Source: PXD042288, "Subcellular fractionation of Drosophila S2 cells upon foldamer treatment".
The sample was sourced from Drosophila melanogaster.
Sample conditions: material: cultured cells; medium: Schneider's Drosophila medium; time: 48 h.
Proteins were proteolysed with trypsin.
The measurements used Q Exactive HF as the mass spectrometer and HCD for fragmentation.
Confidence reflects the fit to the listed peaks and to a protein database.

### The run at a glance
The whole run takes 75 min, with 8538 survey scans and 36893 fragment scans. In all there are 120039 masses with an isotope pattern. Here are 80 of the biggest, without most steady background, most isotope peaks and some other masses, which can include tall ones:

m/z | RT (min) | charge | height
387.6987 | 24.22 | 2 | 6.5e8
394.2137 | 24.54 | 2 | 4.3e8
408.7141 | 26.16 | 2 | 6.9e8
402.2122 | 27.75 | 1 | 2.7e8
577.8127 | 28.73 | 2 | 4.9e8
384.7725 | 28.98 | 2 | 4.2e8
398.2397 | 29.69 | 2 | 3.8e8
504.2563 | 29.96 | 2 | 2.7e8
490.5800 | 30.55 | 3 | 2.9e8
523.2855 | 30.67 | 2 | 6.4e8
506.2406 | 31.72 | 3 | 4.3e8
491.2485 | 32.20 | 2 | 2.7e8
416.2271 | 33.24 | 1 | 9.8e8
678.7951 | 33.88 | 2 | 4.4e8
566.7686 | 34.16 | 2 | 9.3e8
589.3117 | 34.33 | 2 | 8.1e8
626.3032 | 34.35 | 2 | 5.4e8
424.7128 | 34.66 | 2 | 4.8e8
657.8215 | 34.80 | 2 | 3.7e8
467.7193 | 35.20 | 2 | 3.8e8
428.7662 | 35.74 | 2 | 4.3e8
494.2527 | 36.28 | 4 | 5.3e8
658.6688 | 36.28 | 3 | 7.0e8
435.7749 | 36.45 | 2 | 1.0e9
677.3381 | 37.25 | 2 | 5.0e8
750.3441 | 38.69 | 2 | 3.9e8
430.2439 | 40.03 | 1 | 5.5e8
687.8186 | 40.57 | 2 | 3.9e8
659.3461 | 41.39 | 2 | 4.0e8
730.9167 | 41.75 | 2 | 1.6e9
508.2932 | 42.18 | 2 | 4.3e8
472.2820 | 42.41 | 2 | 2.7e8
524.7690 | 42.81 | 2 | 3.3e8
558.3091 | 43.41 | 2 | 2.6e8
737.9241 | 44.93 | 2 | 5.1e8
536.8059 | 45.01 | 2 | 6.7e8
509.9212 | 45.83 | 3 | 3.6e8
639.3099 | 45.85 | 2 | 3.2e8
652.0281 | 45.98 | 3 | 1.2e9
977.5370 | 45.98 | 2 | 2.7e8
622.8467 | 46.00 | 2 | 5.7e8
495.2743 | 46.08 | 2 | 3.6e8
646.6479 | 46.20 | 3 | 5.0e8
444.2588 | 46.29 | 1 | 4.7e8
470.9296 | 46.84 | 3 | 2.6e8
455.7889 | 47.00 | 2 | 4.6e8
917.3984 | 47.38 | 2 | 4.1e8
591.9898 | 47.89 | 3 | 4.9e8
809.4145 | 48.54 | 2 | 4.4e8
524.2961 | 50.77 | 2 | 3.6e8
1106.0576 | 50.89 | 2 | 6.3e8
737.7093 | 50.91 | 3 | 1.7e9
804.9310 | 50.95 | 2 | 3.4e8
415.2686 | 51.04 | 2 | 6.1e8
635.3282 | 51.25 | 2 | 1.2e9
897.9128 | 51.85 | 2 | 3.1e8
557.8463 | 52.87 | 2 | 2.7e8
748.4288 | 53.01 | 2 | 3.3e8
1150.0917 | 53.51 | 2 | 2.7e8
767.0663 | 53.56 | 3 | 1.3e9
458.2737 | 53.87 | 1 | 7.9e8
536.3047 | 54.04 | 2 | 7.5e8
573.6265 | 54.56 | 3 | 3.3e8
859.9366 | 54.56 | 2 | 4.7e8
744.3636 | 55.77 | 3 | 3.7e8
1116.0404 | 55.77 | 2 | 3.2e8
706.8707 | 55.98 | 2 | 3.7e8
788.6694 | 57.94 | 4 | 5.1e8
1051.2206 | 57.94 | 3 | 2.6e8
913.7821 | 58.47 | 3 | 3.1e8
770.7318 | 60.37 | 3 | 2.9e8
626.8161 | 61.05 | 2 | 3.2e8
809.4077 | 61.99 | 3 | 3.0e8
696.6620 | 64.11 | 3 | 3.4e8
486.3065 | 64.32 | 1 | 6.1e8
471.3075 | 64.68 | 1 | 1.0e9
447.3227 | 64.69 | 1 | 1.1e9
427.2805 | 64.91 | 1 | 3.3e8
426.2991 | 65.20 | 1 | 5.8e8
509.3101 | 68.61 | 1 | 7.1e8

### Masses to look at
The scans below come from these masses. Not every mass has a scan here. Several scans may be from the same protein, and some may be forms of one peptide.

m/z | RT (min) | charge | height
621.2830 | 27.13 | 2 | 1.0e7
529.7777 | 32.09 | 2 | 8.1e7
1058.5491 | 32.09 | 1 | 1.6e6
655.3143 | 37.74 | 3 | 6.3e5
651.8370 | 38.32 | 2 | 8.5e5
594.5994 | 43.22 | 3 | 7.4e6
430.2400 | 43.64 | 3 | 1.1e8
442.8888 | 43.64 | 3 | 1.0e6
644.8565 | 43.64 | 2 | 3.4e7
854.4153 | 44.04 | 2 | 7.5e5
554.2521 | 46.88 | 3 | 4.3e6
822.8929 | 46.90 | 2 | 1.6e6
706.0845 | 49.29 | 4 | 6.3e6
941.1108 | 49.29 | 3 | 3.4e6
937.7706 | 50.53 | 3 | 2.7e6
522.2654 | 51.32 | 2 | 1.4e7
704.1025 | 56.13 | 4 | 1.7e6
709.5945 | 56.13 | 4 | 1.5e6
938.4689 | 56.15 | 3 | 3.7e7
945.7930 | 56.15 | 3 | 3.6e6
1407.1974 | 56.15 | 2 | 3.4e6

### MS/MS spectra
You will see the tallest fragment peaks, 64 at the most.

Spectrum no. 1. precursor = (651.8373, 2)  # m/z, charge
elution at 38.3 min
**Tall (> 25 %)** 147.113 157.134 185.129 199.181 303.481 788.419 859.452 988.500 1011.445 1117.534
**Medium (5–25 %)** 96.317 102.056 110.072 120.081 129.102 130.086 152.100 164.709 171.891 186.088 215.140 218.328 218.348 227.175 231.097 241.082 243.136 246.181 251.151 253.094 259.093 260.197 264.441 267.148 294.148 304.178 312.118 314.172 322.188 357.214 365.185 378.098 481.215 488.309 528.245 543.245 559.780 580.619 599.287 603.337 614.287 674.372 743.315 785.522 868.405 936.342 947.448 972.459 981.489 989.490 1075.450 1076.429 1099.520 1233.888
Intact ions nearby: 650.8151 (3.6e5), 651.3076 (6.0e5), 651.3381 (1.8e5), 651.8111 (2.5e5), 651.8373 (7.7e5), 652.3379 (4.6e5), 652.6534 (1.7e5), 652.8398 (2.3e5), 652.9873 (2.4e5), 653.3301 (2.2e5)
Peak identities:
  147.113 y1
  260.197 y2
  868.405 y7
  981.489 y8
  559.780 y9++
  185.129 b2
  322.188 b3
  129.102 y1-H2O
  130.086 y1-NH3
  357.214 y3-NH3
  304.178 b3-H2O
  157.134 a2
  102.056 imm E
  110.072 imm H
Peptide: AIHLSYEDNLK
Assignment confidence: 0.90

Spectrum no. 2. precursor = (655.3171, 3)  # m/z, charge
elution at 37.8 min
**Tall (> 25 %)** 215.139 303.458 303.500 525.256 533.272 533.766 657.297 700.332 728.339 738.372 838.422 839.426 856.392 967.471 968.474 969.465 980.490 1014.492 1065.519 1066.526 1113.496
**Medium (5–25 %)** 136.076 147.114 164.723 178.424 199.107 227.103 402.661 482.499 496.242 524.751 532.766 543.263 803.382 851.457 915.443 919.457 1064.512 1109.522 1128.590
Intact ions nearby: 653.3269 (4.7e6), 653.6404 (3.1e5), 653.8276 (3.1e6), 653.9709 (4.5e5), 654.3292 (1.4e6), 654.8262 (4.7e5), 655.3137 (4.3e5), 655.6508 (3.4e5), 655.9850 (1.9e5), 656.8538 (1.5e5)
Peak identities:
  147.114 y1
  496.242 y4
  738.372 y6
  851.457 y7
  980.490 y8
  657.297 b5
  728.339 b6
  856.392 b7
  1113.496 b9
  136.076 imm Y
Peptide: ERQENAQQELLEEGYK
Assignment confidence: 0.99

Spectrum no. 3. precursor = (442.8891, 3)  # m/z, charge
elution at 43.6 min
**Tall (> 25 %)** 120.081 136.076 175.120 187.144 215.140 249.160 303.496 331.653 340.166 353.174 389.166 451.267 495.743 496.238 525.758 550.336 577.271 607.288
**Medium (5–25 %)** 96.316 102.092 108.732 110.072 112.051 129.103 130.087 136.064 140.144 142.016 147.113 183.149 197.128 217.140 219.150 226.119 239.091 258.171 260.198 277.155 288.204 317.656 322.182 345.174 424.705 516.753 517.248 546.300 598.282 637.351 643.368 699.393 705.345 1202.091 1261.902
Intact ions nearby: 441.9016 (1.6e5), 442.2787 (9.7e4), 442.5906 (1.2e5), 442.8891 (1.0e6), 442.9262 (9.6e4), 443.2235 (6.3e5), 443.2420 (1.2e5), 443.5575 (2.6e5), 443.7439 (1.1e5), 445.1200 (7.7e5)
Peak identities:
  175.120 y1
  288.204 y2
  451.267 y3
  550.336 y4
  525.758 y8++
  607.288 y9++
  277.155 b2
  389.166 b6++
  516.753 y8-H2O++
  517.248 y8-NH3++
  598.282 y9-H2O++
  249.160 a2
  110.072 imm H
  136.076 imm Y
Peptide: IYPLHDVYIR and a calcium ion in place of two protons (+37.947 Da), position not fixed by the fragments
Assignment confidence: 0.90

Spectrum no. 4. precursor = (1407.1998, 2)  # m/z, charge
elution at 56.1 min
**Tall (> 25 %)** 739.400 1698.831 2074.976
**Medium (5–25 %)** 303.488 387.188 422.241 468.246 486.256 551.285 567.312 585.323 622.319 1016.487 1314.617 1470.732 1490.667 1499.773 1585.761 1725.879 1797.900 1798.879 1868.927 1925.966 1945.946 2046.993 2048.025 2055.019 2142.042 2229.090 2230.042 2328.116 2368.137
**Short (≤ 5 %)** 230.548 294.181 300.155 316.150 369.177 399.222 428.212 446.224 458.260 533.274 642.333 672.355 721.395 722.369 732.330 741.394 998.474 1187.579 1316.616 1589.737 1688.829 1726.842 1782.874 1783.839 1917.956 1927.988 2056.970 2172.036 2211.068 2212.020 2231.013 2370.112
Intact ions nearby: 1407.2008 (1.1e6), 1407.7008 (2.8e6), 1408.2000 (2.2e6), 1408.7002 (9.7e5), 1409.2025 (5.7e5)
Peak identities:
  446.224 y4
  642.333 y6
  739.400 y7
  1314.617 y12
  1470.732 y13
  1585.761 y14
  1698.831 y15
  1797.900 y16
  1868.927 y17
  1925.966 y18
  2055.019 y19
  2142.042 y20
  2229.090 y21
  2328.116 y22
  316.150 b3
  387.188 b4
  486.256 b5
  585.323 b6
  672.355 b7
  1016.487 b11
  1499.773 b15
  1725.879 b17
  1782.874 b18
  1945.946 b19
  2074.976 b20
  2172.036 b21
  2368.137 b23
  300.155 y3-H2O
  428.212 y4-H2O
  721.395 y7-H2O
  722.369 y7-NH3
  2211.068 y21-H2O
  2212.020 y21-NH3
  369.177 b4-H2O
  468.246 b5-H2O
  567.312 b6-H2O
  998.474 b11-H2O
  741.394 b15-H2O++
  2056.970 b20-H2O
  458.260 a5
  1917.956 a19
  2046.993 a20
  294.181 int. PPV
  399.222 int. VEAV
  422.241 int. PPVQ
  551.285 int. PPVQE
  622.319 int. PPVQEA
Peptide: SVEAVVSSEGAVIDRPEGYEPPVQEAV
Assignment confidence: 0.99

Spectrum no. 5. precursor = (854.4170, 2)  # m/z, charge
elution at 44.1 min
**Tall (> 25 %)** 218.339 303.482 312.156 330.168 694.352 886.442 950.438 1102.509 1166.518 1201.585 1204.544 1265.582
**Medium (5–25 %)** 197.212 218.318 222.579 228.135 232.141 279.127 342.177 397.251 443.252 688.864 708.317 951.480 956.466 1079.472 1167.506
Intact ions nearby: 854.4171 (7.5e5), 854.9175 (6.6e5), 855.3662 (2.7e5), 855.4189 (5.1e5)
Peak identities:
  232.141 y2
  950.438 y9
  1079.472 y10
  1166.518 y11
  1265.582 y12
  330.168 b3
  443.252 b4
  886.442 b9
  1102.509 y11-CH4SO
  1201.585 y12-CH4SO
  312.156 b3-H2O
Peptide: DTIIVSEGANTM(ox)DIGR
Assignment confidence: 0.90

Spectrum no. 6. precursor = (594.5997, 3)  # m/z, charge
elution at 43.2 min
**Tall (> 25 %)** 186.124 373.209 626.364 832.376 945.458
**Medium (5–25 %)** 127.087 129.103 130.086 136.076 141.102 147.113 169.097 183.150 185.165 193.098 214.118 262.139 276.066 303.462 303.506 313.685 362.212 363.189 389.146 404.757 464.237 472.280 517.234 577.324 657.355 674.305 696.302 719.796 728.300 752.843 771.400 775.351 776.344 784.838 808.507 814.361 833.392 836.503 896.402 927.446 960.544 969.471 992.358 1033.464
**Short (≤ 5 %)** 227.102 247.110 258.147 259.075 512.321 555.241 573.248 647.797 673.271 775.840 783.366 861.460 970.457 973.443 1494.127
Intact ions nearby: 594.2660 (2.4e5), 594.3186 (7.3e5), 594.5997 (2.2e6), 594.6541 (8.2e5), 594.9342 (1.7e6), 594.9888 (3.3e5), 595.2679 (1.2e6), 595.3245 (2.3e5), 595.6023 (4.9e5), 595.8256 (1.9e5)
Peak identities:
  147.113 y1
  262.139 y2
  363.189 y3
  464.237 y4
  577.324 y5
  896.402 y8
  1033.464 y9
  517.234 y9++
  647.797 y11++
  728.300 y12++
  784.838 y13++
  214.118 b2
  129.103 y1-H2O
  130.086 y1-NH3
  969.471 y9-CH4SO
  696.302 y12-CH4SO++
  719.796 y12-NH3++
  752.843 y13-CH4SO++
  775.840 y13-H2O++
  186.124 a2
  776.344 y13-H2O++ iso1
Peptide: NVLC[+58.0055]NFHGM[+15.9949]DLTTDK
Assignment confidence: 0.90

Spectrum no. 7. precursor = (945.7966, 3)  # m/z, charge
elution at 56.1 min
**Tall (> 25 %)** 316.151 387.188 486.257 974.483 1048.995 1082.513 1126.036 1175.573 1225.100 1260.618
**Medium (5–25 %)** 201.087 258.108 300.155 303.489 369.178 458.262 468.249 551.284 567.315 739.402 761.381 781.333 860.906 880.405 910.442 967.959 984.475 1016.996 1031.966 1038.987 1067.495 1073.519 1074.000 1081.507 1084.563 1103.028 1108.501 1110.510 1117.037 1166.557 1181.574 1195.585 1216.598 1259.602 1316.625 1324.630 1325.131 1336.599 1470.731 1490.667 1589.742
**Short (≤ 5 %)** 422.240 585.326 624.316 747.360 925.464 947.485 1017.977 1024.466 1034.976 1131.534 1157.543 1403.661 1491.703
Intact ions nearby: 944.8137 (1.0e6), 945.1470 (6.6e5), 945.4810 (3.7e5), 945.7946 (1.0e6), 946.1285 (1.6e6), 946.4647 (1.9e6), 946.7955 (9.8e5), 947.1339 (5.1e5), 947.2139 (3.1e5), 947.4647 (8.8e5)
Compared with scan 4, the neutral mass is about 21.98 Da heavier. Shared peaks include scan 4's b3, b4, b5, b6 and y7. Moved by the same mass: scan 4's y12 to 1336.599.
Peak identities:
  739.402 y7
  1110.510 y10
  1336.599 y12
  860.906 y15++
  910.442 y16++
  974.483 y18++
  1038.987 y19++
  1082.513 y20++
  1126.036 y21++
  1175.573 y22++
  1225.100 y23++
  1260.618 y24++
  1325.131 y25++
  316.151 b3
  387.188 b4
  486.257 b5
  585.326 b6
  1048.995 b20++
  1195.585 b23++
  1259.602 b24++
  300.155 y3-H2O
  1589.742 y14-H2O
  1073.519 y20-H2O++
  1074.000 y20-NH3++
  1117.037 y21-H2O++
  1166.557 y22-H2O++
  1216.598 y23-NH3++
  1316.625 y25-NH3++
  369.178 b4-H2O
  468.249 b5-H2O
  567.315 b6-H2O
  458.262 a5
  201.087 int. EA
  258.108 int. QE
  422.240 int. PPVQ
  551.284 int. PPVQE
Peptide: SVEAVVSSEGAVIDRPEGYEPPVQEAV plus a sodium ion in place of a proton (+21.982 Da), site not determined
Assignment confidence: 0.90

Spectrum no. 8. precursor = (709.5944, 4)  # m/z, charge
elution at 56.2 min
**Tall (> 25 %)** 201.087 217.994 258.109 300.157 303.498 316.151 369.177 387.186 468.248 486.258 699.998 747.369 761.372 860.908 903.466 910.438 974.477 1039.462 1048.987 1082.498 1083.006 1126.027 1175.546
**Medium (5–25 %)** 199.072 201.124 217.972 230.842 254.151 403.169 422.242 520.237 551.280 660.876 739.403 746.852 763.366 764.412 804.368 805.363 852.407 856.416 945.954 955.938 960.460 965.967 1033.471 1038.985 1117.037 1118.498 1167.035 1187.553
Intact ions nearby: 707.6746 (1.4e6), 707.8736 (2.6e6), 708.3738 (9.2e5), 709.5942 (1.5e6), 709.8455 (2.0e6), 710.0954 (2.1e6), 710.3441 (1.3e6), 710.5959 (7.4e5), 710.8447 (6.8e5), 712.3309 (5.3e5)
The same neutral mass as scan 7, at another charge and at about the same time. A modification may sit on another residue here, which would move the fragments between the two sites. Recurring here: that scan's b20++, y7, y15++, y16++, y18++, y19++, y20++ and y21++.
Peak identities:
  739.403 y7
  746.852 y13++
  804.368 y14++
  860.908 y15++
  910.438 y16++
  945.954 y17++
  974.477 y18++
  1038.985 y19++
  1082.498 y20++
  1126.027 y21++
  1175.546 y22++
  316.151 b3
  387.186 b4
  486.258 b5
  1048.987 b20++
  300.157 y3-H2O
  852.407 y15-NH3++
  965.967 y18-NH3++
  1117.037 y21-H2O++
  1167.035 y22-NH3++
  369.177 b4-H2O
  468.248 b5-H2O
  201.087 int. EA
  258.109 int. QE
  551.280 int. PPVQE
  1083.006 y20++ iso1
Peptide: SVEAVVSSEGAVIDRPEGYEPPVQEAV with a sodium ion in place of a proton (+21.982 Da); the site is not settled
Assignment confidence: 0.90

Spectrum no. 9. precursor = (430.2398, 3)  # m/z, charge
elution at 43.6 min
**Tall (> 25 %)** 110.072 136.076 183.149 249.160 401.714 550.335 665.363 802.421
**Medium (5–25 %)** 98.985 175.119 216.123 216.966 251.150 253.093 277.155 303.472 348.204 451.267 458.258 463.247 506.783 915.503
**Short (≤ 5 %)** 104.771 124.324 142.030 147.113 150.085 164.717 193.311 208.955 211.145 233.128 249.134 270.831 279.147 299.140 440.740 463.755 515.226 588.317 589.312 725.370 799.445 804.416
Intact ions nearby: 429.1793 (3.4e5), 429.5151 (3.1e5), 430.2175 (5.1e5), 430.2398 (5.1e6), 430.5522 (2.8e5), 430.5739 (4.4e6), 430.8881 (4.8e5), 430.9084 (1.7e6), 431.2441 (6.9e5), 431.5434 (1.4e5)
Relative to scan 3, the neutral mass is about 37.95 Da lighter. Shared peaks include scan 3's b2, y1, y3 and y4. Moved by the same mass, divided by the ion's charge: that scan's y8++ to 506.783, y9++ to 588.317.
Peak identities:
  175.119 y1
  451.267 y3
  550.335 y4
  665.363 y5
  802.421 y6
  401.714 y6++
  915.503 y7
  458.258 y7++
  506.783 y8++
  588.317 y9++
  277.155 b2
  249.160 a2
  183.149 int. PL-CO
  211.145 int. PL
  251.150 int. LH
  253.093 int. HD
  348.204 int. PLH
  515.226 int. HDVY
  110.072 imm H
  136.076 imm Y
Peptide: IYPLHDVYIR
Assignment confidence: 0.99

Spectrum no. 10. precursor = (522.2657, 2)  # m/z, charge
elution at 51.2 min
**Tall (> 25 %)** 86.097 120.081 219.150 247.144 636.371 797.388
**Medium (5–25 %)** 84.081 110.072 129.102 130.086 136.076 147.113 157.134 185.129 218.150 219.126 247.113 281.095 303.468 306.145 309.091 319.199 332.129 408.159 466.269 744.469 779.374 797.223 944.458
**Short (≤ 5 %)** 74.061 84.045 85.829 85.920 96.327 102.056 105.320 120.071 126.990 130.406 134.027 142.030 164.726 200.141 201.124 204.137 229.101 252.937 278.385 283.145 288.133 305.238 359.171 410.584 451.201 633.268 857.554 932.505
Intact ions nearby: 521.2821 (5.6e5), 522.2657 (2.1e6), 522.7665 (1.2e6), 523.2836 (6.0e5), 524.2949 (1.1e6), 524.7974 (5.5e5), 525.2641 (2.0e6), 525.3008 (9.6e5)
Peak identities:
  147.113 y1
  218.150 y2
  319.199 y3
  466.269 y4
  636.371 y6
  797.388 y7
  944.458 y8
  247.144 b2
  408.159 b3
  129.102 y1-H2O
  130.086 y1-NH3
  200.141 y2-H2O
  201.124 y2-NH3
  779.374 y7-H2O
  219.150 a2
  281.095 int. FC[+58.0055]-CO
  288.133 int. GFT-H2O
  306.145 int. GFT
  309.091 int. FC[+58.0055]
  332.129 int. C[+58.0055]IG
  74.061 imm T
  84.081 imm K-NH3
  86.097 imm L/I
  120.081 imm F
Peptide: VFC[+58.0055]IGFTAK
Assignment confidence: 0.90

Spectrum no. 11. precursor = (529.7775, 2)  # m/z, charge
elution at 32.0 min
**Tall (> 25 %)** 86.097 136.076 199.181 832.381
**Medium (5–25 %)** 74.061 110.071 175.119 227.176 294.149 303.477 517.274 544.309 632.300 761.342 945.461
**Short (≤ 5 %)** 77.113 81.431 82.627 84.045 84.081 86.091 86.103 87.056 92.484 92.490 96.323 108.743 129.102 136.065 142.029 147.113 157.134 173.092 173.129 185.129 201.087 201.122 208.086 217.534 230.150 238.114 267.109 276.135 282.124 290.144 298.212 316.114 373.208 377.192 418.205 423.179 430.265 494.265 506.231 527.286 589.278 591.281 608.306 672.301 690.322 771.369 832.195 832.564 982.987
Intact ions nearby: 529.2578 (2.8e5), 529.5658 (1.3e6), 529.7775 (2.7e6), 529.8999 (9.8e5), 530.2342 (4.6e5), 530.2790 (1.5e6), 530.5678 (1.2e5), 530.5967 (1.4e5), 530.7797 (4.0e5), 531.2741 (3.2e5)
Peak identities:
  175.119 y1
  290.144 y2
  418.205 y3
  517.274 y4
  632.300 y5
  761.342 y6
  832.381 y7
  945.461 y8
  227.176 b2
  298.212 b3
  199.181 a2
  157.134 int. IA-CO
  173.092 int. AE-CO
  185.129 int. IA
  201.087 int. AE
  316.114 int. AED
  84.045 imm E-H2O
  86.097 imm L/I
Peptide: LIAEDVQDR
Assignment confidence: 0.99

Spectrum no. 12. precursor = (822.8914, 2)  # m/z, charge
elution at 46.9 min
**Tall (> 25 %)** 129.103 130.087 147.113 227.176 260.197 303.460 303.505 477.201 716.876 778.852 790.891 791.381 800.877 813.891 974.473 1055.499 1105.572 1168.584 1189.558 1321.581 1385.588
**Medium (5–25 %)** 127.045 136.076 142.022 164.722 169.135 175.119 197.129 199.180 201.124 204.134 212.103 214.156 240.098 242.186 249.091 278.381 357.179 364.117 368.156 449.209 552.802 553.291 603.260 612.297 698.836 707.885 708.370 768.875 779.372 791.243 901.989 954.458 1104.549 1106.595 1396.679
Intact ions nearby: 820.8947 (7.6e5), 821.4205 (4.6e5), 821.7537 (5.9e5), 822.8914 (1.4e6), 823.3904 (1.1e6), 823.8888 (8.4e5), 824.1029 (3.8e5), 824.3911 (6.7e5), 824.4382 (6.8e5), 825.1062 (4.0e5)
Peak identities:
  147.113 y1
  260.197 y2
  612.297 y6
  954.458 y9
  1055.499 y10
  1168.584 y11
  249.091 b2
  364.117 b3
  477.201 b4
  1385.588 b13
  129.103 y1-H2O
  130.087 y1-NH3
  242.186 y2-H2O
  1321.581 b13-CH4SO
  449.209 a4
  790.891 precursor-CH4SO++
  813.891 precursor-H2O++
Peptide: M(ox)TDIITNEVSGADLK + a sodium ion in place of a proton (+21.982 Da) (site open)
Assignment confidence: 0.90

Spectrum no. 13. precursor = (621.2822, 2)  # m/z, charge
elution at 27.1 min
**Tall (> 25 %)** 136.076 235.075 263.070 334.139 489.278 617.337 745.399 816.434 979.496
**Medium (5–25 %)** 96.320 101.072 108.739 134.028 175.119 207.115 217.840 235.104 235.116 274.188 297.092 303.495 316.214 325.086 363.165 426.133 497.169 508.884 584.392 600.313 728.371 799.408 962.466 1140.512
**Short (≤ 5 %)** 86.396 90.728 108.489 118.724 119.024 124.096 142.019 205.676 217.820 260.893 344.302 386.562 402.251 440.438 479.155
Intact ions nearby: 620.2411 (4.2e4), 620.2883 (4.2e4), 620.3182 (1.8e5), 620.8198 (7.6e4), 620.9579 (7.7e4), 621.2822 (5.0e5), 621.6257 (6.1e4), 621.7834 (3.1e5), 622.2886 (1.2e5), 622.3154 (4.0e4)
Peak identities:
  175.119 y1
  274.188 y2
  489.278 y4
  617.337 y5
  745.399 y6
  816.434 y7
  979.496 y8
  1140.512 y9
  263.070 b2
  426.133 b3
  497.169 b4
  600.313 y5-NH3
  728.371 y6-NH3
  799.408 y7-NH3
  962.466 y8-NH3
  479.155 b4-H2O
  235.075 a2
  297.092 int. C[+58.0055]Y-CO
  325.086 int. C[+58.0055]Y
  363.165 int. YAQ
  101.072 imm Q
  136.076 imm Y
Peptide: TC[+58.0055]YAQQSQVR
Assignment confidence: 0.90

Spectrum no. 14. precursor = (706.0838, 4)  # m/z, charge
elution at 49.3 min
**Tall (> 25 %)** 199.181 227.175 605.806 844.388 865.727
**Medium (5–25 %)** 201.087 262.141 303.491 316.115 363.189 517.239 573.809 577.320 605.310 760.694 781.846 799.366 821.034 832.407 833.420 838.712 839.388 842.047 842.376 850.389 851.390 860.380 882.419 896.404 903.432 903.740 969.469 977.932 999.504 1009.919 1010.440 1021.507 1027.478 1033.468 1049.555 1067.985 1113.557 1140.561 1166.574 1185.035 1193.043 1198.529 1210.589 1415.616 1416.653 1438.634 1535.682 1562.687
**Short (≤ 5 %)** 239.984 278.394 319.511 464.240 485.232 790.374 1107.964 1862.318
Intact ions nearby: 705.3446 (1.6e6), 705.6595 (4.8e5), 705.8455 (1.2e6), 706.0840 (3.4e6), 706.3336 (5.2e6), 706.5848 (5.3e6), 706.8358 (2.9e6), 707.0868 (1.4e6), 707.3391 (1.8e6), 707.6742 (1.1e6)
Against scan 6, this peptide measures about 1039.53 Da heavier. Shared peaks include that scan's y2, y3, y4, y5, y8, y9 and y9++.
Peak identities:
  262.141 y2
  363.189 y3
  464.240 y4
  577.320 y5
  839.388 y7
  896.404 y8
  1033.468 y9
  517.239 y9++
  969.469 y16++
  760.694 y19+++
  842.047 y21+++
  865.727 y22+++
  903.432 y23+++
  227.175 b2
  832.407 y8-CH4SO
  199.181 a2
  201.087 int. AE
  316.115 int. AED
  842.376 y21+++ iso1
Peptide: LIAEDVQDRNVLC[+58.0055]NFHGM[+15.9949]DLTTDK
Assignment confidence: 0.90

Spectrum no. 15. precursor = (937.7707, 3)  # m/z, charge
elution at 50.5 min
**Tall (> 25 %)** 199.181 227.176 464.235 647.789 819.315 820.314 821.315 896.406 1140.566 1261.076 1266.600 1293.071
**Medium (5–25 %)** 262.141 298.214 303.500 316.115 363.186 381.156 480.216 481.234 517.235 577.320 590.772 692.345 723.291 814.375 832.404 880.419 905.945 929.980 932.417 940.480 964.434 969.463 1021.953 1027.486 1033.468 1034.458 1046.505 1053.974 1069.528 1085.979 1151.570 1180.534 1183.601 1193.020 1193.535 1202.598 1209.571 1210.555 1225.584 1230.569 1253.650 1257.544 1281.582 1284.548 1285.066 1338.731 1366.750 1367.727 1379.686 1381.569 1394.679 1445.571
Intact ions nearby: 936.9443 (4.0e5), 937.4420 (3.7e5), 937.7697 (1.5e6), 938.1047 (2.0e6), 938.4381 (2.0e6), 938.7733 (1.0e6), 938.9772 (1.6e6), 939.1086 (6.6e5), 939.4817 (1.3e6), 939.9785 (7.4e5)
Peak identities:
  262.141 y2
  363.186 y3
  464.235 y4
  577.320 y5
  692.345 y6
  896.406 y8
  1033.468 y9
  517.235 y9++
  1180.534 y10
  590.772 y10++
  647.789 y11++
  1445.571 y12
  723.291 y12++
  964.434 y16++
  1021.953 y17++
  1085.979 y18++
  1193.020 y20++
  1257.544 y21++
  1293.071 y22++
  227.176 b2
  298.214 b3
  1253.650 b11
  1366.750 b12
  832.404 y8-CH4SO
  969.463 y9-CH4SO
  1230.569 y11-CH4SO
  1381.569 y12-CH4SO
  1053.974 y18-CH4SO++
  1261.076 y22-CH4SO++
  1284.548 y22-NH3++
  199.181 a2
  1338.731 a12
  316.115 int. AED
Peptide: LIAEDVQDRNVLC[+47.9847]NFHGM[+15.9949]DLTTDK
Assignment confidence: 0.40

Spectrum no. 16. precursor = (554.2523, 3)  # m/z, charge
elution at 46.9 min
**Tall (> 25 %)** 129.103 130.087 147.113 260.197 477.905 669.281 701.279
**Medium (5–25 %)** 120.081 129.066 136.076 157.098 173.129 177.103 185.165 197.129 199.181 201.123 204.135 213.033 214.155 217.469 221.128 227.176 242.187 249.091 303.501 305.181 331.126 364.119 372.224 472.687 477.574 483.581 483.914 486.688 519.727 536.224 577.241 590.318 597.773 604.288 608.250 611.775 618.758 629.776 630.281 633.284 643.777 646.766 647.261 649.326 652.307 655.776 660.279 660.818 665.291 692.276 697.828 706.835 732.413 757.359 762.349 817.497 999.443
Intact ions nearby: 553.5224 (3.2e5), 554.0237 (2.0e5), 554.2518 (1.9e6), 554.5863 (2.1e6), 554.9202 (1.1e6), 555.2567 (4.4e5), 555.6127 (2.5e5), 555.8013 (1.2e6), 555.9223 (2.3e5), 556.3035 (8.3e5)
Peak identities:
  147.113 y1
  260.197 y2
  590.318 y6
  649.326 y12++
  706.835 y13++
  757.359 y14++
  249.091 b2
  364.119 b3
  129.103 y1-H2O
  130.087 y1-NH3
  242.187 y2-H2O
  697.828 y13-H2O++
  331.126 int. SGAD
Peptide: M(ox)TDIITNEVSGADLK plus a calcium ion in place of two protons (+37.947 Da), site not determined
Assignment confidence: 0.40

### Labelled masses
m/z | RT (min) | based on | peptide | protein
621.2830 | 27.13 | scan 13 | TC[+58.0055]YAQQSQVR | RpS3A
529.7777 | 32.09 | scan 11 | LIAEDVQDR | RpS3A
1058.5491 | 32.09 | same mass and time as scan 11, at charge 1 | LIAEDVQDR | RpS3A
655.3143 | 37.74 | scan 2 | ERQENAQQELLEEGYK | Acbp8
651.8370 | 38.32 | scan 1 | AIHLSYEDNLK | Acbp8
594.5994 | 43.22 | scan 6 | NVLC[+58.0055]NFHGM[+15.9949]DLTTDK | RpS3A
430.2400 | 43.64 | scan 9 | IYPLHDVYIR | RpS3A
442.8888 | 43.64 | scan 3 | IYPLHDVYIR, carrying a calcium ion in place of two protons (+37.947 Da) at an undetermined site | RpS3A
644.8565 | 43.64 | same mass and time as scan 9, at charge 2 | IYPLHDVYIR | RpS3A
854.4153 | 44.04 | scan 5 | DTIIVSEGANTM(ox)DIGR | Hacl
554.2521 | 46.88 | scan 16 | M(ox)TDIITNEVSGADLK and a calcium ion in place of two protons (+37.947 Da), position not fixed by the fragments (only a guess) | RpS3A, if the peptide is right
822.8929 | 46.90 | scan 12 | M(ox)TDIITNEVSGADLK plus a sodium ion in place of a proton (+21.982 Da), site not determined | RpS3A
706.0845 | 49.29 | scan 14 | LIAEDVQDRNVLC[+58.0055]NFHGM[+15.9949]DLTTDK | RpS3A
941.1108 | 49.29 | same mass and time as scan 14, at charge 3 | LIAEDVQDRNVLC[+58.0055]NFHGM[+15.9949]DLTTDK | RpS3A
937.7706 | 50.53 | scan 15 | LIAEDVQDRNVLC[+47.9847]NFHGM[+15.9949]DLTTDK (only a guess) | RpS3A, if the peptide is right
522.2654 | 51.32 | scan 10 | VFC[+58.0055]IGFTAK | RpS3A
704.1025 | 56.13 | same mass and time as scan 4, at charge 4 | SVEAVVSSEGAVIDRPEGYEPPVQEAV | RpS3A
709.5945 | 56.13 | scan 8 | SVEAVVSSEGAVIDRPEGYEPPVQEAV plus a sodium ion in place of a proton (+21.982 Da), site not determined | RpS3A
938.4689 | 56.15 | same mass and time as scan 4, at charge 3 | SVEAVVSSEGAVIDRPEGYEPPVQEAV | RpS3A
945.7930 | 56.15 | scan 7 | SVEAVVSSEGAVIDRPEGYEPPVQEAV, carrying a sodium ion in place of a proton (+21.982 Da) at an undetermined site | RpS3A
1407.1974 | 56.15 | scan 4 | SVEAVVSSEGAVIDRPEGYEPPVQEAV | RpS3A

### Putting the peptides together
- Scans 1 and 2: 2 peptides of LD35087p (Acbp8, Q9VWD5). These scans cover residues 49-59 and 150-165 of its 480 residues.
- Scans 3, 4, 6, 7, 8, 9, 10, 11, 12, 13 and 14: 8 peptides of Small ribosomal subunit protein eS1 (RpS3A, P55830). These scans cover residues 89-112, 140-148, 156-165, 171-185, 207-216 and 242-268 of its 268 residues. Scans 15 and 16 may belong here too.